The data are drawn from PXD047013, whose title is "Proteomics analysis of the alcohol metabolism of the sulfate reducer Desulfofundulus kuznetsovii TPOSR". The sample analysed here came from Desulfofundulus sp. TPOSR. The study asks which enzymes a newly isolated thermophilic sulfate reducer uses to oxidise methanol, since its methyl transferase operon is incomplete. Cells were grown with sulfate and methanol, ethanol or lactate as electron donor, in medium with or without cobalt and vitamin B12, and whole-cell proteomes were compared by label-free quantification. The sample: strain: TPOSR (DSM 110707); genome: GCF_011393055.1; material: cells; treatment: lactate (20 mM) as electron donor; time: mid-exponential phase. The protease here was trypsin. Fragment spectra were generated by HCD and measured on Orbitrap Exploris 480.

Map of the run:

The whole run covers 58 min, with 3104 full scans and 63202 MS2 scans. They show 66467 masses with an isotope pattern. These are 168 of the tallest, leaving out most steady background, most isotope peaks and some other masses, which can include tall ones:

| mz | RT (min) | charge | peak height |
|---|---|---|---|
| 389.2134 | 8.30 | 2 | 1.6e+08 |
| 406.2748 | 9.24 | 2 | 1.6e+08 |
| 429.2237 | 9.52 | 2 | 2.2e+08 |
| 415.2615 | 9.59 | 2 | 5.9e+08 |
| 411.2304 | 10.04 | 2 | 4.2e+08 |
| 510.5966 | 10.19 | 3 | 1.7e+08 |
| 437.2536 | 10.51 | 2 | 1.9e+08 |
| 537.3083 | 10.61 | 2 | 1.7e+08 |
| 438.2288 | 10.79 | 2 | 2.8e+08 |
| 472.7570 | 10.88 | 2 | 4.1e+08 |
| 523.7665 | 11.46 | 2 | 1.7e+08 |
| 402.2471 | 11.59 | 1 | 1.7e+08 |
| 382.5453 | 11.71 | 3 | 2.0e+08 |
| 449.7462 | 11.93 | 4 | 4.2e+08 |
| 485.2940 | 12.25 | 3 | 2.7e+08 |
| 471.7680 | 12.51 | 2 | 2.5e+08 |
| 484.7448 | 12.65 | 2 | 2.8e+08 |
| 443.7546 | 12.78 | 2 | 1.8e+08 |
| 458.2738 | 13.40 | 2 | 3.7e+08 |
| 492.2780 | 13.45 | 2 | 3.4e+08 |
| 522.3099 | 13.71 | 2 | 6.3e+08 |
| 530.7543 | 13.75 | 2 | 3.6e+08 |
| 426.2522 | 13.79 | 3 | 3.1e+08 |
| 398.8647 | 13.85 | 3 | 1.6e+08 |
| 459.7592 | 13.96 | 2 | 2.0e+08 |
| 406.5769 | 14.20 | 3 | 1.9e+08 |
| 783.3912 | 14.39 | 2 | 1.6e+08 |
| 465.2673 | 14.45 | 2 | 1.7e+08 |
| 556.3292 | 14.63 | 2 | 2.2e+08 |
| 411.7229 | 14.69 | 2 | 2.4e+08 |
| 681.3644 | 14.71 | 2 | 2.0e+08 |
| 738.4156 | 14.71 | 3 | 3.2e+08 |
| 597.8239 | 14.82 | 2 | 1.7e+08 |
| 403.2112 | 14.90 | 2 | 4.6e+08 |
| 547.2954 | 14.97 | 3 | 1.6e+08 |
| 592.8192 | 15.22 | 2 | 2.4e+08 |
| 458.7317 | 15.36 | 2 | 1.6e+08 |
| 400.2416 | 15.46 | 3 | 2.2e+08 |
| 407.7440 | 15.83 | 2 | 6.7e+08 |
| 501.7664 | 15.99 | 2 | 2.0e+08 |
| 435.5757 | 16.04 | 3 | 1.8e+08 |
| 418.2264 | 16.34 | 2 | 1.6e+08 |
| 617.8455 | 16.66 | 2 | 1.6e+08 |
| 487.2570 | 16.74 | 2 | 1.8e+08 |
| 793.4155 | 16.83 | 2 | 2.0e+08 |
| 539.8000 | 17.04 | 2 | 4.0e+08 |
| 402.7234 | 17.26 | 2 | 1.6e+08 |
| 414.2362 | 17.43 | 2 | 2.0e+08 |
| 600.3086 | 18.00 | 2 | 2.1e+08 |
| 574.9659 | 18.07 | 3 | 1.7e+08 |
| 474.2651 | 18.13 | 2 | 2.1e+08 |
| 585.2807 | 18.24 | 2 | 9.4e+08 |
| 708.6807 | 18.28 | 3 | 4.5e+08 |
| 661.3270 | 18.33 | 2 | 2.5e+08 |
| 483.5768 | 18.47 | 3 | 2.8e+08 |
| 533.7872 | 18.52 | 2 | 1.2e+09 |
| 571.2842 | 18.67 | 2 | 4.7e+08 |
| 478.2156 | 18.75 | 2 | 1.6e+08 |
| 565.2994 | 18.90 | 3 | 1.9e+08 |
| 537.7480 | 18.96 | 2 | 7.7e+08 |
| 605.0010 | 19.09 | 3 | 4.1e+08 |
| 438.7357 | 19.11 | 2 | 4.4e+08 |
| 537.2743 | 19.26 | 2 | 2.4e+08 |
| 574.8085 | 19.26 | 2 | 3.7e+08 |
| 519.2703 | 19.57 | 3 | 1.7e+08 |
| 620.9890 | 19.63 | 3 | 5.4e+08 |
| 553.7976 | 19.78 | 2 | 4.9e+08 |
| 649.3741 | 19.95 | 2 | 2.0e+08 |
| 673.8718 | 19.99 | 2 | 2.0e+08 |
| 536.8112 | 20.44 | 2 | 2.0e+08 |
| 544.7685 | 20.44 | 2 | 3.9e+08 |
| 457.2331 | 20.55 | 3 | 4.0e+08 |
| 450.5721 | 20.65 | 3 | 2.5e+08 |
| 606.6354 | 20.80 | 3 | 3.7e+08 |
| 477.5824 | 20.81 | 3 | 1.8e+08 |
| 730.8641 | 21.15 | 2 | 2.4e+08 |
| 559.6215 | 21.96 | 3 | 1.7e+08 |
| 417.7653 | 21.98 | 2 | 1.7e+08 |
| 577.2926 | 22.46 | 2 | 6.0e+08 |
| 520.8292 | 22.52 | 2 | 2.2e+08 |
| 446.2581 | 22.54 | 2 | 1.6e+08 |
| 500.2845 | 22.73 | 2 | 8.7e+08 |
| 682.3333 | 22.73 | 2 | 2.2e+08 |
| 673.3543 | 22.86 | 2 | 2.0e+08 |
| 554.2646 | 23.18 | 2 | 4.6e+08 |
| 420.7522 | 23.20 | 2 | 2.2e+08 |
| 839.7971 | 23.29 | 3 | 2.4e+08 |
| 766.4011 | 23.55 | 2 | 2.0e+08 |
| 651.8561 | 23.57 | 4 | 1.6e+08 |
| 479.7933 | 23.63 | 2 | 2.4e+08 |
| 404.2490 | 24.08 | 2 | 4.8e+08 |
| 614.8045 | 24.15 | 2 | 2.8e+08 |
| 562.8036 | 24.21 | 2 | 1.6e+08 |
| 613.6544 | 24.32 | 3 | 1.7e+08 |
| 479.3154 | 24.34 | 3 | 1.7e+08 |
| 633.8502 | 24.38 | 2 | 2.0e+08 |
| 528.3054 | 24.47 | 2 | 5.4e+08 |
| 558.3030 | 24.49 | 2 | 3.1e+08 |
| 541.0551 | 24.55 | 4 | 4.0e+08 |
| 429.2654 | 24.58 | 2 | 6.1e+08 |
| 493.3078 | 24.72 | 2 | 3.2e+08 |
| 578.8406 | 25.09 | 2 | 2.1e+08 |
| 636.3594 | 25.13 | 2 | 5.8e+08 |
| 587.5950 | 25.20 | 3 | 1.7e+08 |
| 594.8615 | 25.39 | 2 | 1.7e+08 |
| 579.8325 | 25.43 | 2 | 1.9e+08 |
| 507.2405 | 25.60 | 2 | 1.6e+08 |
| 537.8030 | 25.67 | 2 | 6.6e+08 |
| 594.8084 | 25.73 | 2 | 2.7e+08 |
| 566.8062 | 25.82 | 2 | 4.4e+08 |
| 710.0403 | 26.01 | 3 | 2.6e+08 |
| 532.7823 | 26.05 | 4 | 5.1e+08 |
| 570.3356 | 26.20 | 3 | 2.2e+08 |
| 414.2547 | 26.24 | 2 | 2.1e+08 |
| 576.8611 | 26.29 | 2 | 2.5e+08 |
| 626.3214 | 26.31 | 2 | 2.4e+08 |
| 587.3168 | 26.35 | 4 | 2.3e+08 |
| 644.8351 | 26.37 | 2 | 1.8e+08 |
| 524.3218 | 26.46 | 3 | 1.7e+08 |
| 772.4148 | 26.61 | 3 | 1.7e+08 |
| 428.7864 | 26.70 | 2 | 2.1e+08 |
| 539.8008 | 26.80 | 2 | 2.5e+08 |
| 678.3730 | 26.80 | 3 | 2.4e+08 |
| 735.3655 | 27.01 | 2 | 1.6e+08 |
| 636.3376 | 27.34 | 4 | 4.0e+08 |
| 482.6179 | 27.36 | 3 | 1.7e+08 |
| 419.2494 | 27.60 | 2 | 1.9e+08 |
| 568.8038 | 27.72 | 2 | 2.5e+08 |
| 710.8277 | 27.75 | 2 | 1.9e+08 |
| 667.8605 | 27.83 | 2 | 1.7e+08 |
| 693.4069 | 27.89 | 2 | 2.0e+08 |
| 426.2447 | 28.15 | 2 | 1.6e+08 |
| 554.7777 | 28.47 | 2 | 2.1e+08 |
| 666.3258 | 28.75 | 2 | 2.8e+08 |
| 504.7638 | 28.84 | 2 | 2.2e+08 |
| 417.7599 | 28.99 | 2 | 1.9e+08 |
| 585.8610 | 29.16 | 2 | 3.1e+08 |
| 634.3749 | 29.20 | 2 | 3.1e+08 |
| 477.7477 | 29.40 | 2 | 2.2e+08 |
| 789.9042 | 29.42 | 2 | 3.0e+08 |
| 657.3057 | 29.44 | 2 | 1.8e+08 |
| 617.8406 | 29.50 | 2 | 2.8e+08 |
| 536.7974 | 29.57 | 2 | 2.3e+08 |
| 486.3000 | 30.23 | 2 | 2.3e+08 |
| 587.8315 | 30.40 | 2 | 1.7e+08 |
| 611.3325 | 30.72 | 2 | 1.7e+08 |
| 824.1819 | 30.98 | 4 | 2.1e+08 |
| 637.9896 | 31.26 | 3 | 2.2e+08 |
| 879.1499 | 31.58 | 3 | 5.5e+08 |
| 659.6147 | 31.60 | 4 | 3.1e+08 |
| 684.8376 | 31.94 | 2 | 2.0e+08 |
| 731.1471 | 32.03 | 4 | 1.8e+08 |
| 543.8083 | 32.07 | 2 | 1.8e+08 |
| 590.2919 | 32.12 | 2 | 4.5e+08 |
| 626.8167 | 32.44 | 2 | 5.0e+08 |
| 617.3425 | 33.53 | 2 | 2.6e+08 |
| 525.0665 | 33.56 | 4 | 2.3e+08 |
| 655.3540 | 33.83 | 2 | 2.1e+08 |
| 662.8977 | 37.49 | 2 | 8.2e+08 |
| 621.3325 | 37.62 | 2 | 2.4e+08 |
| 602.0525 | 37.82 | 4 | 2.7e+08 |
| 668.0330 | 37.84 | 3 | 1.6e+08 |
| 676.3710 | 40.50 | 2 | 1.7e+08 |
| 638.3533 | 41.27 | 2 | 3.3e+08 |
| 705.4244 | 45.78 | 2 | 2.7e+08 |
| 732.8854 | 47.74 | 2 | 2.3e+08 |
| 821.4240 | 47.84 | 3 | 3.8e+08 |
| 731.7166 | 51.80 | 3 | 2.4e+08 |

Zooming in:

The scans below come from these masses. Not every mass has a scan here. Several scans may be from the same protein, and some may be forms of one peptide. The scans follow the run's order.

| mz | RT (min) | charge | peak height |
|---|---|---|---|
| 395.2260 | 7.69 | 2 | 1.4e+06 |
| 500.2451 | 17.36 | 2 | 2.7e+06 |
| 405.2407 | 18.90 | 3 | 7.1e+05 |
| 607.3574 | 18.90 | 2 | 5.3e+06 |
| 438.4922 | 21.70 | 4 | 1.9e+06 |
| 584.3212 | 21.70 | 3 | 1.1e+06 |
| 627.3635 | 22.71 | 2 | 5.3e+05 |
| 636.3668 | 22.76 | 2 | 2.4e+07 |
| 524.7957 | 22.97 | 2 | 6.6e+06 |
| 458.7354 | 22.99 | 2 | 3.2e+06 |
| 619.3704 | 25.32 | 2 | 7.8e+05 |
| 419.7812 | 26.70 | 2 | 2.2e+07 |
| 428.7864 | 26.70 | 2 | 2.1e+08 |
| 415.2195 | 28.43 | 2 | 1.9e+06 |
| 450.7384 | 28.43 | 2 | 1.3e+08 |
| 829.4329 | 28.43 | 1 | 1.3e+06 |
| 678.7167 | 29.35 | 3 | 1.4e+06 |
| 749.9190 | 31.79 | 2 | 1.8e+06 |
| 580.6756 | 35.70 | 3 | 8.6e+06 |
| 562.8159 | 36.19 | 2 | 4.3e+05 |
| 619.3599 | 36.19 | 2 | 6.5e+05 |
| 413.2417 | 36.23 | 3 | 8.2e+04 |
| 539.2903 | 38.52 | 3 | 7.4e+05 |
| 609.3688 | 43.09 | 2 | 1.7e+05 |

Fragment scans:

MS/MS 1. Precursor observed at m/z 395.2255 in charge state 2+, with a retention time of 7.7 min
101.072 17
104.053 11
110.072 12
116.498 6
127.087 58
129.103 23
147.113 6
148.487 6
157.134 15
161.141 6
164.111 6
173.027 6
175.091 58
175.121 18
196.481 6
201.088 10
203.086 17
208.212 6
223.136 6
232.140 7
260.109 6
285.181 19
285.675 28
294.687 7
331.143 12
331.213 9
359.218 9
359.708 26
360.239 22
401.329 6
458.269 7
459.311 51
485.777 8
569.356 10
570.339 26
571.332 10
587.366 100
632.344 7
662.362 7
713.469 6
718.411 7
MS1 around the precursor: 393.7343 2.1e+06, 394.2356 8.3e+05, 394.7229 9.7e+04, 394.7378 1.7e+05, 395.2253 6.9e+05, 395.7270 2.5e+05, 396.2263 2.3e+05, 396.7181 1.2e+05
Best hit: AMQVGRK (near certain)
Ions assigned:
101.072 17 immonium Q
104.053 11 immonium M
110.072 12 ?
116.498 6 ?
127.087 58 ?
129.103 23 y1-18
147.113 6 y1
148.487 6 ?
157.134 15 ?
161.141 6 ?
164.111 6 ?
173.027 6 ?
175.091 58 a2
175.121 18 ?
196.481 6 ?
201.088 10 ?
203.086 17 b2
208.212 6 ?
223.136 6 ?
232.140 7 ?
260.109 6 internal MQ
285.181 19 ?
285.675 28 y5-17^2
294.687 7 ?
331.143 12 b3
331.213 9 ?
359.218 9 ?
359.708 26 y6^2
360.239 22 y3
401.329 6 ?
458.269 7 ?
459.311 51 y4
485.777 8 ?
569.356 10 ?
570.339 26 y5-17
571.332 10 ?
587.366 100 y5
632.344 7 ?
662.362 7 ?
713.469 6 ?
718.411 7 y6

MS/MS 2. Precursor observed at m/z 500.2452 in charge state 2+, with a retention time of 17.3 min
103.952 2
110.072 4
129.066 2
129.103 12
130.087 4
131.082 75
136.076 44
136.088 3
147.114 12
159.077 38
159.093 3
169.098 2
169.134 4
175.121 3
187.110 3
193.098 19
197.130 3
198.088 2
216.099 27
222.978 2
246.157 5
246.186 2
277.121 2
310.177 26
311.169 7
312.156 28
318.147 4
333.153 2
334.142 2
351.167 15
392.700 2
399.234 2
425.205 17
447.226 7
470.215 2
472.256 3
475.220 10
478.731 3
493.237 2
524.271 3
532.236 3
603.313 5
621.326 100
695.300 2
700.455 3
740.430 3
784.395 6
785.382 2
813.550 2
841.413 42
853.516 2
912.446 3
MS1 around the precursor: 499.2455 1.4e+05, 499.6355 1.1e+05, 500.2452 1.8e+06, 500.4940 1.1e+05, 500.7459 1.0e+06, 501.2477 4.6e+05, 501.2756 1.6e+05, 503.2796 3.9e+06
Best hit: SAGYPVDYK (near certain)
Ions assigned:
103.952 2 ?
110.072 4 ?
129.066 2 internal AG
129.103 12 y1-18
130.087 4 y1-17
131.082 75 a2
136.076 44 immonium Y
136.088 3 ?
147.114 12 y1
159.077 38 b2
159.093 3 ?
169.098 2 ?
169.134 4 internal PV-28
175.121 3 ?
187.110 3 ?
193.098 19 ?
197.130 3 internal PV
198.088 2 b3-18
216.099 27 b3
222.978 2 ?
246.157 5 ?
246.186 2 ?
277.121 2 ?
310.177 26 y2
311.169 7 y5^2
312.156 28 internal PVD
318.147 4 internal GYP
333.153 2 ?
334.142 2 ?
351.167 15 ?
392.700 2 y6^2
399.234 2 ?
425.205 17 y3
447.226 7 ?
470.215 2 ?
472.256 3 ?
475.220 10 internal YPVD
478.731 3 ?
493.237 2 ?
524.271 3 y4
532.236 3 ?
603.313 5 y5-18
621.326 100 y5
695.300 2 ?
700.455 3 ?
740.430 3 ?
784.395 6 y6
785.382 2 ?
813.550 2 ?
841.413 42 y7
853.516 2 ?
912.446 3 y8

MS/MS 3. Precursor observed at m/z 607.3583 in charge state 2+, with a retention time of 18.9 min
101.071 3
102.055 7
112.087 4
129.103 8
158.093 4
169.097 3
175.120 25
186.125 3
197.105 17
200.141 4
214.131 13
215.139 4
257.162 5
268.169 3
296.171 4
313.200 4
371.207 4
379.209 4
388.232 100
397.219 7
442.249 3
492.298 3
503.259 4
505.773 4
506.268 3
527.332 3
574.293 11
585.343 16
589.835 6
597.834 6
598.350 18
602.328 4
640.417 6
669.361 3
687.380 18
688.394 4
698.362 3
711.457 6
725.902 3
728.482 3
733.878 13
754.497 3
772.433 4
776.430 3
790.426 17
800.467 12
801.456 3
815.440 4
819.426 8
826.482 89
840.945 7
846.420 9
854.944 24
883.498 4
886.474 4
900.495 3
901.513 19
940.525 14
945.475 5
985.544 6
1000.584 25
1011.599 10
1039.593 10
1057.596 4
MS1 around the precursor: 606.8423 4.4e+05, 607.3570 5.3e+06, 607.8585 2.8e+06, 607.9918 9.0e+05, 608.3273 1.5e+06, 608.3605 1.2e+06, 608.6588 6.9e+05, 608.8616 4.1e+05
Best hit: GRVTILADGGVR (near certain)
Ions assigned:
101.071 3 ?
102.055 7 ?
112.087 4 immonium R-17
129.103 8 ?
158.093 4 y1-17
169.097 3 ?
175.120 25 y1
186.125 3 ?
197.105 17 b2-17
200.141 4 ?
214.131 13 b2
215.139 4 internal TI
257.162 5 y2-17
268.169 3 ?
296.171 4 b3-17
313.200 4 b3
371.207 4 y4-17
379.209 4 ?
388.232 100 y4
397.219 7 b4-17
442.249 3 ?
492.298 3 ?
503.259 4 y5
505.773 4 ?
506.268 3 ?
527.332 3 b5
574.293 11 y6
585.343 16 ?
589.835 6 ?
597.834 6 ?
598.350 18 parent-18^2
602.328 4 ?
640.417 6 b6
669.361 3 ?
687.380 18 y7
688.394 4 ?
698.362 3 ?
711.457 6 b7
725.902 3 ?
728.482 3 ?
733.878 13 ?
754.497 3 ?
772.433 4 ?
776.430 3 ?
790.426 17 ?
800.467 12 y8
801.456 3 ?
815.440 4 ?
819.426 8 ?
826.482 89 b8
840.945 7 ?
846.420 9 ?
854.944 24 ?
883.498 4 b9
886.474 4 ?
900.495 3 ?
901.513 19 y9
940.525 14 b10
945.475 5 ?
985.544 6 ?
1000.584 25 y10
1011.599 10 a11
1039.593 10 b11
1057.596 4 ?

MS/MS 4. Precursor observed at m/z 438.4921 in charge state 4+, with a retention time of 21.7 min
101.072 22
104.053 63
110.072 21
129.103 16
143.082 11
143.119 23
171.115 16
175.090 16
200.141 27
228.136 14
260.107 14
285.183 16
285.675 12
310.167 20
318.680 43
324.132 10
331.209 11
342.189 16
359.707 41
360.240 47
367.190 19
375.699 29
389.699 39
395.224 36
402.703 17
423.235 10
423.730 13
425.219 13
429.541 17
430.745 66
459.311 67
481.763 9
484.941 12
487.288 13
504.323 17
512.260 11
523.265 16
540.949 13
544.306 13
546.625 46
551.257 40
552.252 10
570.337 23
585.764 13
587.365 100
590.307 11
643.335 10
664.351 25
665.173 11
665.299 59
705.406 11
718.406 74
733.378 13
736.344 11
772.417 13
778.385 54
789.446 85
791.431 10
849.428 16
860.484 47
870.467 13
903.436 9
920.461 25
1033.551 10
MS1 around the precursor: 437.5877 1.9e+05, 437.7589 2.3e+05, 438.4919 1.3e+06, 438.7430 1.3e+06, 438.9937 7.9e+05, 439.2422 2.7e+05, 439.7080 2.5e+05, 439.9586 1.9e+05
Relative to scan 1, the neutral mass is about 961.50 Da heavier. Recurring here: scan 1's y3, y4, y5, y6 and y6^2.
Best hit: IGEHNINIAAMQVGRK (near certain)
Ions assigned:
101.072 22 immonium Q
104.053 63 immonium M
110.072 21 immonium H
129.103 16 y1-18
143.082 11 internal AA
143.119 23 a2
171.115 16 b2
175.090 16 ?
200.141 27 internal NI-28
228.136 14 internal NI
260.107 14 internal MQ
285.183 16 ?
285.675 12 y5-17^2
310.167 20 ?
318.680 43 ?
324.132 10 internal GEH
331.209 11 ?
342.189 16 ?
359.707 41 y6^2
360.240 47 y3
367.190 19 ?
375.699 29 ?
389.699 39 b7^2
395.224 36 y7^2
402.703 17 ?
423.235 10 ?
423.730 13 ?
425.219 13 ?
429.541 17 ?
430.745 66 y8^2
459.311 67 y4
481.763 9 b9^2
484.941 12 ?
487.288 13 y9^2
504.323 17 ?
512.260 11 ?
523.265 16 a5
540.949 13 ?
544.306 13 y10^2
546.625 46 y15^3
551.257 40 b5
552.252 10 ?
570.337 23 y5-17
585.764 13 ?
587.365 100 y5
590.307 11 ?
643.335 10 ?
664.351 25 b6
665.173 11 ?
665.299 59 ?
705.406 11 ?
718.406 74 y6
733.378 13 ?
736.344 11 ?
772.417 13 y7-17
778.385 54 b7
789.446 85 y7
791.431 10 ?
849.428 16 ?
860.484 47 y8
870.467 13 ?
903.436 9 ?
920.461 25 ?
1033.551 10 b10

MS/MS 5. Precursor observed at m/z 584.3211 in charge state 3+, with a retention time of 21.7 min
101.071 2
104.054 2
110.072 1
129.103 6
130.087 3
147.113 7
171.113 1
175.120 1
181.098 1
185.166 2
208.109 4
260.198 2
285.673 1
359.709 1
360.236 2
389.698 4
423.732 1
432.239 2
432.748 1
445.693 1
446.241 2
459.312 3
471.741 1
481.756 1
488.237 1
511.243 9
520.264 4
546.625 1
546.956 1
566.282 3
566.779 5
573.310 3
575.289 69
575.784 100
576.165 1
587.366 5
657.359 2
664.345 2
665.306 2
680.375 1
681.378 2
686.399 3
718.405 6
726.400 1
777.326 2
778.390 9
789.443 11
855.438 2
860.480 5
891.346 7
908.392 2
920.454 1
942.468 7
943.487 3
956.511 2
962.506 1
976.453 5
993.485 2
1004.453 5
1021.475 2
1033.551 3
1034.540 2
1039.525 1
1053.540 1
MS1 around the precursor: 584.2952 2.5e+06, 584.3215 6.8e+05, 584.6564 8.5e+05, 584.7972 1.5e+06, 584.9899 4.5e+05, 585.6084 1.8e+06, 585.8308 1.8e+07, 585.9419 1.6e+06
Same neutral mass as scan 4, at another charge and at about the same time. The peaks in common include that scan's y3, y4, y5, y6, y6^2, y7, y8 and y15^3.
Best hit: IGEHNINIAAMQVGRK (near certain)
Ions assigned:
101.071 2 immonium Q
104.054 2 immonium M
110.072 1 immonium H
129.103 6 y1-18
130.087 3 y1-17
147.113 7 y1
171.113 1 b2
175.120 1 ?
181.098 1 ?
185.166 2 ?
208.109 4 ?
260.198 2 ?
285.673 1 y5-17^2
359.709 1 y6^2
360.236 2 y3
389.698 4 b7^2
423.732 1 ?
432.239 2 ?
432.748 1 ?
445.693 1 ?
446.241 2 b8^2
459.312 3 y4
471.741 1 ?
481.756 1 b9^2
488.237 1 ?
511.243 9 ?
520.264 4 ?
546.625 1 y15^3
546.956 1 y15^3 isotope
566.282 3 ?
566.779 5 ?
573.310 3 ?
575.289 69 ?
575.784 100 ?
576.165 1 ?
587.366 5 y5
657.359 2 ?
664.345 2 b6
665.306 2 ?
680.375 1 ?
681.378 2 ?
686.399 3 ?
718.405 6 y6
726.400 1 y13^2
777.326 2 ?
778.390 9 b7
789.443 11 y7
855.438 2 ?
860.480 5 y8
891.346 7 ?
908.392 2 ?
920.454 1 ?
942.468 7 ?
943.487 3 ?
956.511 2 ?
962.506 1 b9
976.453 5 ?
993.485 2 ?
1004.453 5 ?
1021.475 2 ?
1033.551 3 b10
1034.540 2 ?
1039.525 1 ?
1053.540 1 ?

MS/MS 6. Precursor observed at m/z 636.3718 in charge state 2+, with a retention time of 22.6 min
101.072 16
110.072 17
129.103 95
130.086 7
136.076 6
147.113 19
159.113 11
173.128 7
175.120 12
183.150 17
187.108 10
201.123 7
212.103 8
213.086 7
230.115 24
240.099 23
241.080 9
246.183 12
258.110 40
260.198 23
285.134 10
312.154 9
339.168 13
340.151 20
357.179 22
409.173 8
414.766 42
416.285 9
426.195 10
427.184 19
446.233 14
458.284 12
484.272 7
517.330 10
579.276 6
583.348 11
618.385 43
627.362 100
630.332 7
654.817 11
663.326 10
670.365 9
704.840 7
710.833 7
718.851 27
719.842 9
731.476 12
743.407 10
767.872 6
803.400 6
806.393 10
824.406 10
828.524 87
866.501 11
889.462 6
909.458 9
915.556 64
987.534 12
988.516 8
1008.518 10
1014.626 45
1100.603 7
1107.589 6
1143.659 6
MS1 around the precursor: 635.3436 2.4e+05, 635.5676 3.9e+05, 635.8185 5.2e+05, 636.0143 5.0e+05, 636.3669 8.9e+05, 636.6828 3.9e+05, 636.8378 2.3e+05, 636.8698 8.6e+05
Best hit: QEVSPLTTAVVK (toss-up); QEVSPITTAVVK (toss-up)
The I/L forms fit the peaks equally well.
Ions assigned for the leading candidate:
101.072 16 a1
110.072 17 ?
129.103 95 y1-18
130.086 7 y1-17
136.076 6 ?
147.113 19 y1
159.113 11 internal VS-28
173.128 7 ?
175.120 12 ?
183.150 17 ?
187.108 10 internal VS
201.123 7 ?
212.103 8 ?
213.086 7 ?
230.115 24 a2
240.099 23 b2-18
241.080 9 b2-17
246.183 12 y2
258.110 40 b2
260.198 23 ?
285.134 10 ?
312.154 9 ?
339.168 13 b3-18
340.151 20 b3-17
357.179 22 b3
409.173 8 ?
414.766 42 y8^2
416.285 9 y4
426.195 10 b4-18
427.184 19 b4-17
446.233 14 ?
458.284 12 y9^2
484.272 7 ?
517.330 10 ?
579.276 6 ?
583.348 11 internal PLTTAV
618.385 43 y6
627.362 100 parent-18^2
630.332 7 ?
654.817 11 ?
663.326 10 ?
670.365 9 ?
704.840 7 ?
710.833 7 ?
718.851 27 ?
719.842 9 ?
731.476 12 y7
743.407 10 ?
767.872 6 ?
803.400 6 ?
806.393 10 ?
824.406 10 ?
828.524 87 y8
866.501 11 ?
889.462 6 ?
909.458 9 ?
915.556 64 y9
987.534 12 ?
988.516 8 ?
1008.518 10 ?
1014.626 45 y10
1100.603 7 ?
1107.589 6 ?
1143.659 6 y11

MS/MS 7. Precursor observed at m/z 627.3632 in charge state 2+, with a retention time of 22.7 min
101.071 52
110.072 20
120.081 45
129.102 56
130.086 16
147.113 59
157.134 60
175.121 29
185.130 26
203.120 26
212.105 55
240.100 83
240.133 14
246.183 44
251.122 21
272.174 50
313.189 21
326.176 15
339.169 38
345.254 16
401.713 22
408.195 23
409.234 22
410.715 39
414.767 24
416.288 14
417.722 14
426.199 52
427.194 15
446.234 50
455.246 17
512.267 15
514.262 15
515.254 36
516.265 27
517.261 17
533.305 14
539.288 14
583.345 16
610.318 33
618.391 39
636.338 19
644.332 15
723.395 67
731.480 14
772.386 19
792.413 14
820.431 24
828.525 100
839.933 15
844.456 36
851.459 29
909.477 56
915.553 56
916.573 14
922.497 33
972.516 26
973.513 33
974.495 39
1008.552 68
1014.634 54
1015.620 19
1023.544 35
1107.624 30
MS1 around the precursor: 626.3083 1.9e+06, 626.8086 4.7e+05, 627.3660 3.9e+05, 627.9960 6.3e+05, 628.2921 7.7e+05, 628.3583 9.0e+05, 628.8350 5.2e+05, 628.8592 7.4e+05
Best hit: QE(-h2o)VSPLTTAVVK (toss-up); QE(-h2o)VSPITTAVVK (toss-up)
The I/L forms fit the peaks equally well.
Ions assigned for the leading candidate:
101.071 52 a1
110.072 20 ?
120.081 45 ?
129.102 56 y1-18
130.086 16 y1-17
147.113 59 y1
157.134 60 ?
175.121 29 ?
185.130 26 ?
203.120 26 ?
212.105 55 a2
240.100 83 b2
240.133 14 ?
246.183 44 y2
251.122 21 ?
272.174 50 ?
313.189 21 ?
326.176 15 ?
339.169 38 b3
345.254 16 y3
401.713 22 ?
408.195 23 b4-18
409.234 22 ?
410.715 39 ?
414.767 24 y8^2
416.288 14 y4
417.722 14 ?
426.199 52 b4
427.194 15 ?
446.234 50 ?
455.246 17 ?
512.267 15 ?
514.262 15 ?
515.254 36 ?
516.265 27 ?
517.261 17 ?
533.305 14 ?
539.288 14 ?
583.345 16 ?
610.318 33 ?
618.391 39 y6
636.338 19 b6
644.332 15 ?
723.395 67 ?
731.480 14 y7
772.386 19 ?
792.413 14 ?
820.431 24 b8-18
828.525 100 y8
839.933 15 ?
844.456 36 ?
851.459 29 ?
909.477 56 b9
915.553 56 y9
916.573 14 ?
922.497 33 ?
972.516 26 ?
973.513 33 ?
974.495 39 ?
1008.552 68 b10
1014.634 54 y10
1015.620 19 ?
1023.544 35 ?
1107.624 30 b11

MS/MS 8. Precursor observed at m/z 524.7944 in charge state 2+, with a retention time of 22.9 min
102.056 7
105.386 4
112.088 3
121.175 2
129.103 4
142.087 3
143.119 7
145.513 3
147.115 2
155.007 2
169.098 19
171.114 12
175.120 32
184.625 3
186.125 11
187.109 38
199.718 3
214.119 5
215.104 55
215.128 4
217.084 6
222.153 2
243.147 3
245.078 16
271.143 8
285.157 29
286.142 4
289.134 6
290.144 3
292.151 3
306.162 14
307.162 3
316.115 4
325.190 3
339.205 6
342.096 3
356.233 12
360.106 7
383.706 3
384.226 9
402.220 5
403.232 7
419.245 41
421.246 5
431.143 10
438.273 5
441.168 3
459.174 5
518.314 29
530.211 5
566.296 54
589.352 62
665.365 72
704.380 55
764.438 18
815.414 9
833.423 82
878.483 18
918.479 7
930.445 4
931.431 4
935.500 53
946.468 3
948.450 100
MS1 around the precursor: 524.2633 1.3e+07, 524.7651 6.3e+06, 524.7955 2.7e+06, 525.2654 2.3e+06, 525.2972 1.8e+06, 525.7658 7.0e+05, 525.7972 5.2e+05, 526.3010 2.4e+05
Best hit: IGNVVYIDR (near certain)
Ions assigned:
102.056 7 ?
105.386 4 ?
112.088 3 immonium R-17
121.175 2 ?
129.103 4 ?
142.087 3 ?
143.119 7 a2
145.513 3 ?
147.115 2 ?
155.007 2 ?
169.098 19 ?
171.114 12 b2
175.120 32 y1
184.625 3 ?
186.125 11 ?
187.109 38 ?
199.718 3 ?
214.119 5 ?
215.104 55 ?
215.128 4 ?
217.084 6 ?
222.153 2 ?
243.147 3 ?
245.078 16 ?
271.143 8 internal GNV
285.157 29 b3
286.142 4 ?
289.134 6 ?
290.144 3 y2
292.151 3 ?
306.162 14 ?
307.162 3 ?
316.115 4 ?
325.190 3 ?
339.205 6 ?
342.096 3 ?
356.233 12 a4
360.106 7 ?
383.706 3 ?
384.226 9 b4
402.220 5 ?
403.232 7 y3
419.245 41 ?
421.246 5 ?
431.143 10 ?
438.273 5 ?
441.168 3 ?
459.174 5 ?
518.314 29 ?
530.211 5 ?
566.296 54 y4
589.352 62 ?
665.365 72 y5
704.380 55 ?
764.438 18 y6
815.414 9 ?
833.423 82 ?
878.483 18 y7
918.479 7 y8-17
930.445 4 ?
931.431 4 ?
935.500 53 y8
946.468 3 ?
948.450 100 ?

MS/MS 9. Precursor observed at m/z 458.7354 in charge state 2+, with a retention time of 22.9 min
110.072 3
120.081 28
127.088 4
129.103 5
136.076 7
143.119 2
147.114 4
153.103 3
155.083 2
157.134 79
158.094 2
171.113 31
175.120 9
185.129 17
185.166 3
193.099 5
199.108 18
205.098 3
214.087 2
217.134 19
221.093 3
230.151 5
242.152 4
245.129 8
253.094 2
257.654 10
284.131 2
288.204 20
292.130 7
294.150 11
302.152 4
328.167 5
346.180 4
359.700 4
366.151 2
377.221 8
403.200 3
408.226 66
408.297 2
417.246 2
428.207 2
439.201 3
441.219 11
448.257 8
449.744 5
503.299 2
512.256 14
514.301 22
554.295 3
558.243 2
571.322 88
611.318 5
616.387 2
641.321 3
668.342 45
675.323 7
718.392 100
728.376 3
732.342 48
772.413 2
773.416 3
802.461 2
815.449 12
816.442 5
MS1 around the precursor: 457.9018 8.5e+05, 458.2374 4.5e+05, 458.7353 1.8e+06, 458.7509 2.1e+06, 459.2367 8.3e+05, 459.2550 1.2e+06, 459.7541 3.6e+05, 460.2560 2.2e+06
Best hit: ALGYAFM(ox)K (near certain)
Ions assigned:
110.072 3 ?
120.081 28 immonium F
127.088 4 ?
129.103 5 y1-18
136.076 7 immonium Y
143.119 2 ?
147.114 4 y1
153.103 3 ?
155.083 2 ?
157.134 79 a2
158.094 2 ?
171.113 31 ?
175.120 9 ?
185.129 17 b2
185.166 3 ?
193.099 5 ?
199.108 18 ?
205.098 3 ?
214.087 2 ?
217.134 19 ?
221.093 3 ?
230.151 5 y2-64
242.152 4 b3
245.129 8 ?
253.094 2 ?
257.654 10 ?
284.131 2 ?
288.204 20 ?
292.130 7 internal GYA
294.150 11 y2
302.152 4 ?
328.167 5 ?
346.180 4 ?
359.700 4 ?
366.151 2 internal AFM(ox)
377.221 8 y3-64
403.200 3 ?
408.226 66 ?
408.297 2 ?
417.246 2 ?
428.207 2 ?
439.201 3 internal GYAF
441.219 11 y3
448.257 8 y4-64
449.744 5 ?
503.299 2 ?
512.256 14 y4
514.301 22 ?
554.295 3 ?
558.243 2 ?
571.322 88 ?
611.318 5 y5-64
616.387 2 ?
641.321 3 ?
668.342 45 y6-64
675.323 7 y5
718.392 100 ?
728.376 3 ?
732.342 48 y6
772.413 2 ?
773.416 3 ?
802.461 2 ?
815.449 12 ?
816.442 5 ?
Probably co-isolated: TPFGPELR/2 at m/z 458.75, with 175.120 y1 | 199.108 b2 | 288.204 y2 | 346.180 b3 | 403.200 b4 | 417.246 y3 | 514.301 y4 | 571.322 y5 | 718.392 y6 | 815.449 y7

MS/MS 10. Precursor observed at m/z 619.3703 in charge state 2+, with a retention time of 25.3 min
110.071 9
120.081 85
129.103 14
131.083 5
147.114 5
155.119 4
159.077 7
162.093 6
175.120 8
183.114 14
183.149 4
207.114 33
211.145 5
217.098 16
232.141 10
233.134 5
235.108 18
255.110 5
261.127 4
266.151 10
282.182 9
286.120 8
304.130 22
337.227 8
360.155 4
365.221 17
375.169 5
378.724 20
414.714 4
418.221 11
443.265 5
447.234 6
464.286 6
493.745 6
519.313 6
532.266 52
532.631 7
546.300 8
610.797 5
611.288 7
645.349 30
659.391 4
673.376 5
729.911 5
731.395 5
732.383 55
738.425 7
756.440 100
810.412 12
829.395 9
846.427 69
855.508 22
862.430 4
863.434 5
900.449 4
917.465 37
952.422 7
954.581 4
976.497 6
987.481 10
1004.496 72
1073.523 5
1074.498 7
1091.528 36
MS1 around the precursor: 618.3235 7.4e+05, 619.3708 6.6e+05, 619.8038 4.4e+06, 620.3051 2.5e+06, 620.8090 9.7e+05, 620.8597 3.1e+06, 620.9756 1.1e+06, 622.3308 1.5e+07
Best hit: VT(-h2o)TVVPIVGAGSR (toss-up); VTT(-h2o)VVPIVGAGSR (toss-up)
Positional isomers that this scan does not fully resolve.
Ions assigned for the leading candidate:
110.071 9 ?
120.081 85 ?
129.103 14 ?
131.083 5 ?
147.114 5 ?
155.119 4 a2
159.077 7 ?
162.093 6 ?
175.120 8 y1
183.114 14 b2
183.149 4 ?
207.114 33 ?
211.145 5 ?
217.098 16 ?
232.141 10 ?
233.134 5 ?
235.108 18 ?
255.110 5 ?
261.127 4 ?
266.151 10 b3-18
282.182 9 ?
286.120 8 ?
304.130 22 ?
337.227 8 ?
360.155 4 ?
365.221 17 b4-18
375.169 5 ?
378.724 20 y8^2
414.714 4 ?
418.221 11 ?
443.265 5 ?
447.234 6 y5
464.286 6 b5-18
493.745 6 ?
519.313 6 y11-18^2
532.266 52 ?
532.631 7 ?
546.300 8 y6
610.797 5 ?
611.288 7 ?
645.349 30 ?
659.391 4 y7
673.376 5 ?
729.911 5 ?
731.395 5 ?
732.383 55 ?
738.425 7 y8-18
756.440 100 y8
810.412 12 ?
829.395 9 ?
846.427 69 ?
855.508 22 y9
862.430 4 ?
863.434 5 ?
900.449 4 ?
917.465 37 ?
952.422 7 ?
954.581 4 y10
976.497 6 ?
987.481 10 ?
1004.496 72 ?
1073.523 5 ?
1074.498 7 ?
1091.528 36 ?

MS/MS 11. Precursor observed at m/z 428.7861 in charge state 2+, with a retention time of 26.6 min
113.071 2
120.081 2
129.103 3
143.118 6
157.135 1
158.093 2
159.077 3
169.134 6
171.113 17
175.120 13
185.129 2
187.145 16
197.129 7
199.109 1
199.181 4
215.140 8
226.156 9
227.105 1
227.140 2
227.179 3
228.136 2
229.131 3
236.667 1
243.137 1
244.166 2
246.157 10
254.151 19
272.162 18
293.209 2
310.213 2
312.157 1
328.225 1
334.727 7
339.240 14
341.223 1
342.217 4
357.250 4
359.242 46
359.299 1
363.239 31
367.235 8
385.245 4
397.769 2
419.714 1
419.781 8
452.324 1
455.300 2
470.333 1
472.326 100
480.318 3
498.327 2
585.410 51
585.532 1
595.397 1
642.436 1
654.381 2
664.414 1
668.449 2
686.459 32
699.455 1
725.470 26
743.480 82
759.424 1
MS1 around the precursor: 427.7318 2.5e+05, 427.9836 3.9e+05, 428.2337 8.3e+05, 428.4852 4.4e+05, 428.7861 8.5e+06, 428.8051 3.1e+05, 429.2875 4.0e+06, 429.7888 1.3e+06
Best hit: LGTLILAR (near certain)
Ions assigned:
113.071 2 ?
120.081 2 ?
129.103 3 ?
143.118 6 a2
157.135 1 internal LA-28
158.093 2 y1-17
159.077 3 internal GT
169.134 6 ?
171.113 17 b2
175.120 13 y1
185.129 2 internal LA
187.145 16 internal TL-28
197.129 7 internal TL-18
199.109 1 ?
199.181 4 internal LI-28
215.140 8 internal TL
226.156 9 ?
227.105 1 ?
227.140 2 ?
227.179 3 internal LI
228.136 2 ?
229.131 3 y2-17
236.667 1 y4^2
243.137 1 ?
244.166 2 a3
246.157 10 y2
254.151 19 b3-18
272.162 18 b3
293.209 2 y5^2
310.213 2 internal TLI-18
312.157 1 ?
328.225 1 internal TLI
334.727 7 y6-18^2
339.240 14 ?
341.223 1 ?
342.217 4 y3-17
357.250 4 a4
359.242 46 y3
359.299 1 ?
363.239 31 y7-18^2
367.235 8 b4-18
385.245 4 b4
397.769 2 ?
419.714 1 ?
419.781 8 parent-18^2
452.324 1 ?
455.300 2 y4-17
470.333 1 a5
472.326 100 y4
480.318 3 b5-18
498.327 2 b5
585.410 51 y5
585.532 1 ?
595.397 1 ?
642.436 1 ?
654.381 2 ?
664.414 1 ?
668.449 2 y6-18
686.459 32 y6
699.455 1 ?
725.470 26 y7-18
743.480 82 y7
759.424 1 ?

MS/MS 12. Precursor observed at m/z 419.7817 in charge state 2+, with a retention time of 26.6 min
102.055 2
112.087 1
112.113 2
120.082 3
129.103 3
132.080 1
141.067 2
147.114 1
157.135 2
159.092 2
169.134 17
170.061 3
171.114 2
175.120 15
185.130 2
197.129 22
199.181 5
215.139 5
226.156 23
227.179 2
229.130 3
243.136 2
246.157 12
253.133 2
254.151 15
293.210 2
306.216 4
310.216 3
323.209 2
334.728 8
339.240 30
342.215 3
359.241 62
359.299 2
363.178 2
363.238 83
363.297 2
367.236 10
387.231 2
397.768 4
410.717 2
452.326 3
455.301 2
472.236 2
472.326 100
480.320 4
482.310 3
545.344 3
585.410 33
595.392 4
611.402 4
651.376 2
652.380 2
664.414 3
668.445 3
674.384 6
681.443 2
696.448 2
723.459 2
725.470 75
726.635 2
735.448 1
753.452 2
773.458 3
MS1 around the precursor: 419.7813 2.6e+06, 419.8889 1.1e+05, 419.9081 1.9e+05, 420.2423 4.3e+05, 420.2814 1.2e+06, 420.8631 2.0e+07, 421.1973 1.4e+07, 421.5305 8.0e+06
Relative to scan 11, this peptide measures about 18.01 Da lighter. The peaks in common include that scan's b2, y1, y2, y3, y4, y5 and y5^2. Moved by the same mass: scan 11's b3 to 254.151, b4 to 367.236, b5 to 480.320, y6 to 668.445, y7 to 725.470.
Best hit: LGT(-h2o)LILAR (very likely)
Ions assigned:
102.055 2 ?
112.087 1 immonium R-17
112.113 2 ?
120.082 3 ?
129.103 3 ?
132.080 1 ?
141.067 2 internal GT(-h2o)
147.114 1 ?
157.135 2 internal LA-28
159.092 2 ?
169.134 17 internal T(-h2o)L-28
170.061 3 ?
171.114 2 b2
175.120 15 y1
185.130 2 internal LA
197.129 22 internal T(-h2o)L
199.181 5 ?
215.139 5 ?
226.156 23 a3
227.179 2 ?
229.130 3 y2-17
243.136 2 ?
246.157 12 y2
253.133 2 ?
254.151 15 b3
293.210 2 y5^2
306.216 4 ?
310.216 3 internal T(-h2o)LI
323.209 2 ?
334.728 8 y6^2
339.240 30 a4
342.215 3 y3-17
359.241 62 y3
359.299 2 ?
363.178 2 ?
363.238 83 y7^2
363.297 2 ?
367.236 10 b4
387.231 2 ?
397.768 4 ?
410.717 2 ?
452.326 3 a5
455.301 2 y4-17
472.236 2 ?
472.326 100 y4
480.320 4 b5
482.310 3 ?
545.344 3 ?
585.410 33 y5
595.392 4 ?
611.402 4 ?
651.376 2 ?
652.380 2 ?
664.414 3 ?
668.445 3 y6
674.384 6 ?
681.443 2 ?
696.448 2 ?
723.459 2 ?
725.470 75 y7
726.635 2 ?
735.448 1 ?
753.452 2 ?
773.458 3 ?

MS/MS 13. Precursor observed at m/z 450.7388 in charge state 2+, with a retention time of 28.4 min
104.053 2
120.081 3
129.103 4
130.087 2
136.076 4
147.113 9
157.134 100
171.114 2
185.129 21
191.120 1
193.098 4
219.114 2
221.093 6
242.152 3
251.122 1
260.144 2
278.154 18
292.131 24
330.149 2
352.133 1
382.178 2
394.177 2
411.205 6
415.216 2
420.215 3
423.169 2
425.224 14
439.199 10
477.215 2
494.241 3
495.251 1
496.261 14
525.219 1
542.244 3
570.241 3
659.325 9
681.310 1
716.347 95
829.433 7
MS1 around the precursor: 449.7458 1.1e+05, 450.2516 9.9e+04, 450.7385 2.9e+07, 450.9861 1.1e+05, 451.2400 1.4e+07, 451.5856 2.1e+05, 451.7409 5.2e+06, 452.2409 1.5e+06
Against scan 9, this peptide measures about 15.99 Da lighter. The peaks in common include scan 9's b2, b3 and y1. Shifted by that mass: that scan's y2 to 278.154, y3 to 425.224, y4 to 496.261, y5 to 659.325, y6 to 716.347.
Best hit: ALGYAFMK (near certain)
Ions assigned:
104.053 2 immonium M
120.081 3 immonium F
129.103 4 y1-18
130.087 2 y1-17
136.076 4 immonium Y
147.113 9 y1
157.134 100 a2
171.114 2 internal LG
185.129 21 b2
191.120 1 internal AF-28
193.098 4 internal GY-28
219.114 2 internal AF
221.093 6 internal GY
242.152 3 b3
251.122 1 ?
260.144 2 y2-18
278.154 18 y2
292.131 24 internal GYA
330.149 2 ?
352.133 1 ?
382.178 2 internal YAF
394.177 2 ?
411.205 6 ?
415.216 2 y7^2
420.215 3 ?
423.169 2 ?
425.224 14 y3
439.199 10 internal GYAF
477.215 2 ?
494.241 3 ?
495.251 1 ?
496.261 14 y4
525.219 1 ?
542.244 3 ?
570.241 3 ?
659.325 9 y5
681.310 1 ?
716.347 95 y6
829.433 7 y7

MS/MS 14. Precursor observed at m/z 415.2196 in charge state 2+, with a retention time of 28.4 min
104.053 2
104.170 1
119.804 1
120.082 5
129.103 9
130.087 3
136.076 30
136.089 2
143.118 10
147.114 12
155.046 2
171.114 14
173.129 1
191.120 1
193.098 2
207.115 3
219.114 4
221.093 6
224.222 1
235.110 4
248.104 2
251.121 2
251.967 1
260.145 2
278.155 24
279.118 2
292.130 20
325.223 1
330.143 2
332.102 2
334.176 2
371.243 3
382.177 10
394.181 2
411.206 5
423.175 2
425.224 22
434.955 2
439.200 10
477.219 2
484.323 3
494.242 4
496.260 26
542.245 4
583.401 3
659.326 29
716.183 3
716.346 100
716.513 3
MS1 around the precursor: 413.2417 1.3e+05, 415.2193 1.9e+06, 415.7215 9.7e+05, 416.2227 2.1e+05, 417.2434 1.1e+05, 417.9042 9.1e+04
Compared with scan 13, the neutral mass is about 71.04 Da lighter. The two peak together, so the shorter may have broken off the longer in the ion source. Shared peaks include that scan's y1, y2, y3, y4, y5 and y6. Shifted by that mass: scan 13's b3 to 171.114 (b2 here).
Best hit: LGYAFMK (near certain)
Ions assigned:
104.053 2 immonium M
104.170 1 ?
119.804 1 ?
120.082 5 immonium F
129.103 9 y1-18
130.087 3 y1-17
136.076 30 immonium Y
136.089 2 ?
143.118 10 a2
147.114 12 y1
155.046 2 ?
171.114 14 b2
173.129 1 ?
191.120 1 internal AF-28
193.098 2 internal GY-28
207.115 3 internal YA-28
219.114 4 internal AF
221.093 6 internal GY
224.222 1 ?
235.110 4 internal YA
248.104 2 ?
251.121 2 internal FM-28
251.967 1 ?
260.145 2 y2-18
278.155 24 y2
279.118 2 internal FM
292.130 20 internal GYA
325.223 1 ?
330.143 2 ?
332.102 2 ?
334.176 2 b3
371.243 3 ?
382.177 10 internal YAF
394.181 2 ?
411.206 5 ?
423.175 2 ?
425.224 22 y3
434.955 2 ?
439.200 10 internal GYAF
477.219 2 ?
484.323 3 ?
494.242 4 ?
496.260 26 y4
542.245 4 ?
583.401 3 ?
659.326 29 y5
716.183 3 ?
716.346 100 y6
716.513 3 ?

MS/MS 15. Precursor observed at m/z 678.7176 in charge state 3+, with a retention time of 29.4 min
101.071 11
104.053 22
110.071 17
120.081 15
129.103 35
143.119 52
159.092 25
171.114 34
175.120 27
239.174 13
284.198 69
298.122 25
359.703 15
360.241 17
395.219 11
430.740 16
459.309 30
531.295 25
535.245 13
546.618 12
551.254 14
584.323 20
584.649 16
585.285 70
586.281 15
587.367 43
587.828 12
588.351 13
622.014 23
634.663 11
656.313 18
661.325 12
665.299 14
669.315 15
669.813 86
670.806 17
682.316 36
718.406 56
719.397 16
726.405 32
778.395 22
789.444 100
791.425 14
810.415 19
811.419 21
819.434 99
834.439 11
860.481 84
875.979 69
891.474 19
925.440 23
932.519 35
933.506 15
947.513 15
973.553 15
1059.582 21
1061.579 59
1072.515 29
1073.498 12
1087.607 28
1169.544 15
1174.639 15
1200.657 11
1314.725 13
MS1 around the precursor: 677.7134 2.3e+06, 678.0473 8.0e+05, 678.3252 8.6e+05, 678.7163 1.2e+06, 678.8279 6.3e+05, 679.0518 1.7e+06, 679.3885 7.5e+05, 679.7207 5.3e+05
Relative to scan 5, the neutral mass is about 283.19 Da heavier. Recurring here: that scan's y3, y4, y5, y6, y6^2, y7, y8 and y13^2. Moved by the same mass, divided by the ion's charge: that scan's b6 to 947.513 (b9 here), b7 to 1061.579 (b10 here), b7^2 to 531.295 (b10^2 here), b8^2 to 587.828 (b11^2 here).
Best hit: GLLIGEHNINIAAMQVGRK (near certain)
Ions assigned:
101.071 11 immonium Q
104.053 22 immonium M
110.071 17 immonium H
120.081 15 ?
129.103 35 y1-18
143.119 52 a2
159.092 25 ?
171.114 34 b2
175.120 27 ?
239.174 13 ?
284.198 69 b3
298.122 25 ?
359.703 15 y6^2
360.241 17 y3
395.219 11 y7^2
430.740 16 y8^2
459.309 30 y4
531.295 25 b10^2
535.245 13 ?
546.618 12 ?
551.254 14 ?
584.323 20 y16^3
584.649 16 ?
585.285 70 ?
586.281 15 ?
587.367 43 y5
587.828 12 b11^2
588.351 13 ?
622.014 23 y17^3
634.663 11 ?
656.313 18 ?
661.325 12 ?
665.299 14 ?
669.315 15 ?
669.813 86 ?
670.806 17 ?
682.316 36 ?
718.406 56 y6
719.397 16 ?
726.405 32 y13^2
778.395 22 ?
789.444 100 y7
791.425 14 ?
810.415 19 y15-18^2
811.419 21 ?
819.434 99 y15^2
834.439 11 b8
860.481 84 y8
875.979 69 y16^2
891.474 19 ?
925.440 23 ?
932.519 35 y17^2
933.506 15 ?
947.513 15 b9
973.553 15 y9
1059.582 21 ?
1061.579 59 b10
1072.515 29 ?
1073.498 12 ?
1087.607 28 y10
1169.544 15 ?
1174.639 15 b11
1200.657 11 ?
1314.725 13 y12

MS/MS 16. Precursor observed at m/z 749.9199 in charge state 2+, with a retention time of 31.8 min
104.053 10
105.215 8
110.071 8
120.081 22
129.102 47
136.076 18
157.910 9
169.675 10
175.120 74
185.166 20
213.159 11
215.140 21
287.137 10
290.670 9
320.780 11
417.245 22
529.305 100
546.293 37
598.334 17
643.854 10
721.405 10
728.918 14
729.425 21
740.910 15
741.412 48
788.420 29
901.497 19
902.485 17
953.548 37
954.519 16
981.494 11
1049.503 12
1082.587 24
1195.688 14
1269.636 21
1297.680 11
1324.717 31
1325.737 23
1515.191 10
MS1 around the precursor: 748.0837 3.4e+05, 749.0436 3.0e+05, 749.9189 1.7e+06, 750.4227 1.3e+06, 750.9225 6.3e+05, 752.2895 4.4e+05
Best hit: VLNDRLLEELER (near certain)
Ions assigned:
104.053 10 ?
105.215 8 ?
110.071 8 ?
120.081 22 ?
129.102 47 ?
136.076 18 ?
157.910 9 ?
169.675 10 ?
175.120 74 y1
185.166 20 a2
213.159 11 b2
215.140 21 ?
287.137 10 y2-17
290.670 9 ?
320.780 11 ?
417.245 22 y3
529.305 100 y8^2
546.293 37 y4
598.334 17 b5
643.854 10 ?
721.405 10 ?
728.918 14 ?
729.425 21 ?
740.910 15 parent-18^2
741.412 48 parent-17^2
788.420 29 y6
901.497 19 y7
902.485 17 ?
953.548 37 b8
954.519 16 ?
981.494 11 ?
1049.503 12 ?
1082.587 24 b9
1195.688 14 b10
1269.636 21 y10-17
1297.680 11 ?
1324.717 31 b11
1325.737 23 ?
1515.191 10 ?

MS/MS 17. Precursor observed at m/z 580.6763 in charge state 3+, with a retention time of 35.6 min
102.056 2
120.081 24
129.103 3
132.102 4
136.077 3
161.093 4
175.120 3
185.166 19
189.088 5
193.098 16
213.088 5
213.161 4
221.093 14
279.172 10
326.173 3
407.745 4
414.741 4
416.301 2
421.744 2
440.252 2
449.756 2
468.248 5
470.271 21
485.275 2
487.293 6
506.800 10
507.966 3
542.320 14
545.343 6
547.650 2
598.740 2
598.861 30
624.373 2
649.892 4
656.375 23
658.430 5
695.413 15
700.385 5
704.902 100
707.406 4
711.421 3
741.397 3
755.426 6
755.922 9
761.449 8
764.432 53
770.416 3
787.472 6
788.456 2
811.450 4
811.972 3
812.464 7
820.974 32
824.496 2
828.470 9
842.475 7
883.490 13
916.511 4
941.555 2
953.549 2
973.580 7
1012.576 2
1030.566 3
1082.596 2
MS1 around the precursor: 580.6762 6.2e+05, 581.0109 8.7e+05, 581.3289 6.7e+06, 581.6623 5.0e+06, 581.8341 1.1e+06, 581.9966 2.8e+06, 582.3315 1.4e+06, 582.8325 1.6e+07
Relative to scan 16, the neutral mass is about 241.18 Da heavier. Recurring here: scan 16's b2, b8 and b9. Moved by the same mass, divided by the ion's charge: scan 16's y1 to 416.301 (y3 here), y3 to 658.430 (y5 here), y4 to 787.472 (y6 here), y8^2 to 649.892 (y10^2 here).
Best hit: VLNDRLLEELERLK (near certain)
Ions assigned:
102.056 2 immonium E
120.081 24 ?
129.103 3 y1-18
132.102 4 ?
136.077 3 ?
161.093 4 ?
175.120 3 ?
185.166 19 a2
189.088 5 ?
193.098 16 ?
213.088 5 ?
213.161 4 b2
221.093 14 ?
279.172 10 ?
326.173 3 ?
407.745 4 ?
414.741 4 ?
416.301 2 y3
421.744 2 ?
440.252 2 ?
449.756 2 y7-18^2
468.248 5 ?
470.271 21 ?
485.275 2 ?
487.293 6 ?
506.800 10 ?
507.966 3 ?
542.320 14 ?
545.343 6 y4
547.650 2 y13^3
598.740 2 ?
598.861 30 ?
624.373 2 ?
649.892 4 y10^2
656.375 23 ?
658.430 5 y5
695.413 15 ?
700.385 5 ?
704.902 100 ?
707.406 4 y11^2
711.421 3 b6
741.397 3 ?
755.426 6 y12-18^2
755.922 9 y12-17^2
761.449 8 ?
764.432 53 y12^2
770.416 3 ?
787.472 6 y6
788.456 2 b13-18^2
811.450 4 ?
811.972 3 y13-18^2
812.464 7 y13-17^2
820.974 32 y13^2
824.496 2 b7
828.470 9 ?
842.475 7 ?
883.490 13 ?
916.511 4 y7
941.555 2 ?
953.549 2 b8
973.580 7 ?
1012.576 2 y8-17
1030.566 3 ?
1082.596 2 b9

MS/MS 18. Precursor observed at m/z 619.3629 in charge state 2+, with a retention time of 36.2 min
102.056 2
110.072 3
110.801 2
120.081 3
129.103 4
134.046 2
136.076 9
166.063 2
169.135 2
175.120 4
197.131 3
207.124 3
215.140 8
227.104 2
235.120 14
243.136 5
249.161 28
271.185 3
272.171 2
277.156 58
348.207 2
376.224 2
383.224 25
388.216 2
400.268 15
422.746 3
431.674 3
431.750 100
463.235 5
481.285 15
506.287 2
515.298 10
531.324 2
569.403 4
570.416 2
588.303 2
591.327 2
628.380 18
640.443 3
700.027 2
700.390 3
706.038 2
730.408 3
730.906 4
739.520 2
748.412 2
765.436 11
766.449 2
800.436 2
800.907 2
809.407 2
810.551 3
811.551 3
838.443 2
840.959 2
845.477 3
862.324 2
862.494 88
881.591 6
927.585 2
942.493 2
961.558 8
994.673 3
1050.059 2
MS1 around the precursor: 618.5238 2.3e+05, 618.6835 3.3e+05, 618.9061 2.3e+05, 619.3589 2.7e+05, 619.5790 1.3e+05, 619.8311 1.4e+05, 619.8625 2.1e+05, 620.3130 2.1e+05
Best hit: LYVPHIDKPR (very likely)
Ions assigned:
102.056 2 ?
110.072 3 immonium H
110.801 2 ?
120.081 3 ?
129.103 4 ?
134.046 2 ?
136.076 9 immonium Y
166.063 2 ?
169.135 2 internal VP-28
175.120 4 y1
197.131 3 internal VP
207.124 3 internal PH-28
215.140 8 ?
227.104 2 ?
235.120 14 internal PH
243.136 5 ?
249.161 28 a2
271.185 3 ?
272.171 2 y2
277.156 58 b2
348.207 2 internal PHI
376.224 2 b3
383.224 25 y6^2
388.216 2 ?
400.268 15 y3
422.746 3 y7-18^2
431.674 3 ?
431.750 100 y7^2
463.235 5 internal PHID
481.285 15 y8^2
506.287 2 ?
515.298 10 y4
531.324 2 ?
569.403 4 ?
570.416 2 ?
588.303 2 ?
591.327 2 internal PHIDK
628.380 18 y5
640.443 3 ?
700.027 2 ?
700.390 3 ?
706.038 2 ?
730.408 3 ?
730.906 4 ?
739.520 2 ?
748.412 2 y6-17
765.436 11 y6
766.449 2 ?
800.436 2 ?
800.907 2 ?
809.407 2 ?
810.551 3 ?
811.551 3 ?
838.443 2 b7
840.959 2 ?
845.477 3 ?
862.324 2 ?
862.494 88 y7
881.591 6 ?
927.585 2 ?
942.493 2 ?
961.558 8 y8
994.673 3 ?
1050.059 2 ?

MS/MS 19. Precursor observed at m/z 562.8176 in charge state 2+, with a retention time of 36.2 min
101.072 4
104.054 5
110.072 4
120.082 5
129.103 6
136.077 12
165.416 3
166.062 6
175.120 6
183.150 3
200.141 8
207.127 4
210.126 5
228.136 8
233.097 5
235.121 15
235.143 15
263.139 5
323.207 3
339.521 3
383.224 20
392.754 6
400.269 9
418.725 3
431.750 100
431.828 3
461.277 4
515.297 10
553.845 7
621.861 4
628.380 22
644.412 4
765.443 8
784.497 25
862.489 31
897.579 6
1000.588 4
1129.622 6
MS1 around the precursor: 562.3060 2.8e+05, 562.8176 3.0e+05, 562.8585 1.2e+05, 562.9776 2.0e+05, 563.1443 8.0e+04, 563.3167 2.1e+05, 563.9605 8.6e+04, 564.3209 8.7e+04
Against scan 18, the neutral mass is about 113.09 Da lighter. The two peak together, so the shorter may have broken off the longer in the ion source. The peaks in common include that scan's y1, y3, y4, y5, y6, y6^2, y7 and y7^2. Shifted by that mass: scan 18's b3 to 263.139 (b2 here).
Best hit: YVPHIDKPR (near certain)
Ions assigned:
101.072 4 ?
104.054 5 ?
110.072 4 immonium H
120.082 5 ?
129.103 6 ?
136.077 12 immonium Y
165.416 3 ?
166.062 6 ?
175.120 6 y1
183.150 3 ?
200.141 8 ?
207.127 4 internal PH-28
210.126 5 ?
228.136 8 ?
233.097 5 ?
235.121 15 internal PH
235.143 15 a2
263.139 5 b2
323.207 3 ?
339.521 3 ?
383.224 20 y6^2
392.754 6 ?
400.269 9 y3
418.725 3 b7-17^2
431.750 100 y7^2
431.828 3 ?
461.277 4 ?
515.297 10 y4
553.845 7 ?
621.861 4 ?
628.380 22 y5
644.412 4 ?
765.443 8 y6
784.497 25 ?
862.489 31 y7
897.579 6 ?
1000.588 4 ?
1129.622 6 ?

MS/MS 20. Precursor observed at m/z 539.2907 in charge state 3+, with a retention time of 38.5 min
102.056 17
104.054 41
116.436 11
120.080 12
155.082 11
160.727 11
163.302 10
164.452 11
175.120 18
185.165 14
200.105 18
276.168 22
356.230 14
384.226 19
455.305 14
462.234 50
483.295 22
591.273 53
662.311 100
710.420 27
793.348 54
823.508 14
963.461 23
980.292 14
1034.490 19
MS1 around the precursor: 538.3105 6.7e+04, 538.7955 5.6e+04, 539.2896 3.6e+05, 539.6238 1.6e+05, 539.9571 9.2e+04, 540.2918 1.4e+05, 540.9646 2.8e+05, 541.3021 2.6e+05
Best hit: AGAALVVAGLMAEGETR (near certain)
Ions assigned:
102.056 17 immonium E
104.054 41 immonium M
116.436 11 ?
120.080 12 ?
155.082 11 ?
160.727 11 ?
163.302 10 ?
164.452 11 ?
175.120 18 y1
185.165 14 ?
200.105 18 b3
276.168 22 y2
356.230 14 a5
384.226 19 b5
455.305 14 ?
462.234 50 y4
483.295 22 b6
591.273 53 y5
662.311 100 y6
710.420 27 b9
793.348 54 y7
823.508 14 b10
963.461 23 y9
980.292 14 ?
1034.490 19 y10

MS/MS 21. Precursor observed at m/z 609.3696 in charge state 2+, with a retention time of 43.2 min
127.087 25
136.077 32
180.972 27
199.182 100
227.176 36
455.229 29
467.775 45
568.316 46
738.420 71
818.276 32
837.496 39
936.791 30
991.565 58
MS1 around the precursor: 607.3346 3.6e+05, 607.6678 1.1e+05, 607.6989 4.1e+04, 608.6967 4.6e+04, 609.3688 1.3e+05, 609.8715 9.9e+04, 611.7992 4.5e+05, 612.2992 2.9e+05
Best hit: IIGPVGLLIGEH (near certain)
Ions assigned:
127.087 25 ?
136.077 32 ?
180.972 27 ?
199.182 100 a2
227.176 36 b2
455.229 29 y4
467.775 45 y9^2
568.316 46 y5
738.420 71 y7
818.276 32 ?
837.496 39 y8
936.791 30 ?
991.565 58 y10

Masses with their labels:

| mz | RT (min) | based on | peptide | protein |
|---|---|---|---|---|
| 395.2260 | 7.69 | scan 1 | AMQVGRK | D-3-phosphoglycerate dehydrogenase (A0A1M6LFM6) |
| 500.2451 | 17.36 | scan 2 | SAGYPVDYK | codY |
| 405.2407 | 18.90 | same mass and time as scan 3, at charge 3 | GRVTILADGGVR | L-lactate oxidase (A0A6N7IS66) |
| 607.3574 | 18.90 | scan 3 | GRVTILADGGVR | L-lactate oxidase (A0A6N7IS66) |
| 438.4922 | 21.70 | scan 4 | IGEHNINIAAMQVGRK | D-3-phosphoglycerate dehydrogenase (A0A1M6LFM6) |
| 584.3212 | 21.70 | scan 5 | IGEHNINIAAMQVGRK | D-3-phosphoglycerate dehydrogenase (A0A1M6LFM6) |
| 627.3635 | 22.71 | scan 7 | QE(-h2o)VSPLTTAVVK (I or L uncertain) | D-3-phosphoglycerate dehydrogenase (A0A1M6LFM6) |
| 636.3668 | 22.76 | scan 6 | QEVSPLTTAVVK (I or L uncertain) | D-3-phosphoglycerate dehydrogenase (A0A1M6LFM6) |
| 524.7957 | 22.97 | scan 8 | IGNVVYIDR | murA |
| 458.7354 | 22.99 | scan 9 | ALGYAFM(ox)K | codY |
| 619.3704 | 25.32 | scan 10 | VT(-h2o)TVVPIVGAGSR (site uncertain) | codY |
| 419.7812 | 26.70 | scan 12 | LGT(-h2o)LILAR | codY |
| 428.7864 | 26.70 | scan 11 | LGTLILAR | codY |
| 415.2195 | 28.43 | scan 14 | LGYAFMK | codY |
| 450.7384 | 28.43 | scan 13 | ALGYAFMK | codY |
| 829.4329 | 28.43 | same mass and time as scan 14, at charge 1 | LGYAFMK | codY |
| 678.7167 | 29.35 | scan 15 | GLLIGEHNINIAAMQVGRK | D-3-phosphoglycerate dehydrogenase (A0A1M6LFM6) |
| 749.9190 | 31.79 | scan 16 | VLNDRLLEELER | codY |
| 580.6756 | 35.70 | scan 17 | VLNDRLLEELERLK | codY |
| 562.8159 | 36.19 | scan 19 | YVPHIDKPR | D-3-phosphoglycerate dehydrogenase (A0A1M6LFM6) |
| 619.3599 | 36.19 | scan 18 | LYVPHIDKPR | D-3-phosphoglycerate dehydrogenase (A0A1M6LFM6) |
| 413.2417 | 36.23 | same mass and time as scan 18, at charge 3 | LYVPHIDKPR | D-3-phosphoglycerate dehydrogenase (A0A1M6LFM6) |
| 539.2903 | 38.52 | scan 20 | AGAALVVAGLMAEGETR | murA |
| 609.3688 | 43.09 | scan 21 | IIGPVGLLIGEH | D-3-phosphoglycerate dehydrogenase (A0A1M6LFM6) |

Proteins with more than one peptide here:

- Scans 1, 4, 5, 6, 7, 15, 18, 19 and 21: 7 peptides of D-3-phosphoglycerate dehydrogenase (SAMN02745219_03140, A0A1M6LFM6, Desulfofundulus thermosubterraneus). These scans cover residues 361-372 and 456-489 of its 527 residues.
- Scans 2, 9, 10, 11, 12, 13, 14, 16 and 17: 7 peptides of Global transcriptional regulator CodY (codY, A0A1M6EYE4, Desulfofundulus thermosubterraneus). These scans cover residues 18-26, 49-56, 112-132 and 246-259 of its 261 residues.
- Scans 8 and 20: 2 peptides of UDP-N-acetylglucosamine 1-carboxyvinyltransferase (murA, A0A1M6D9B2, Desulfofundulus thermosubterraneus). These scans cover residues 374-399 of its 437 residues.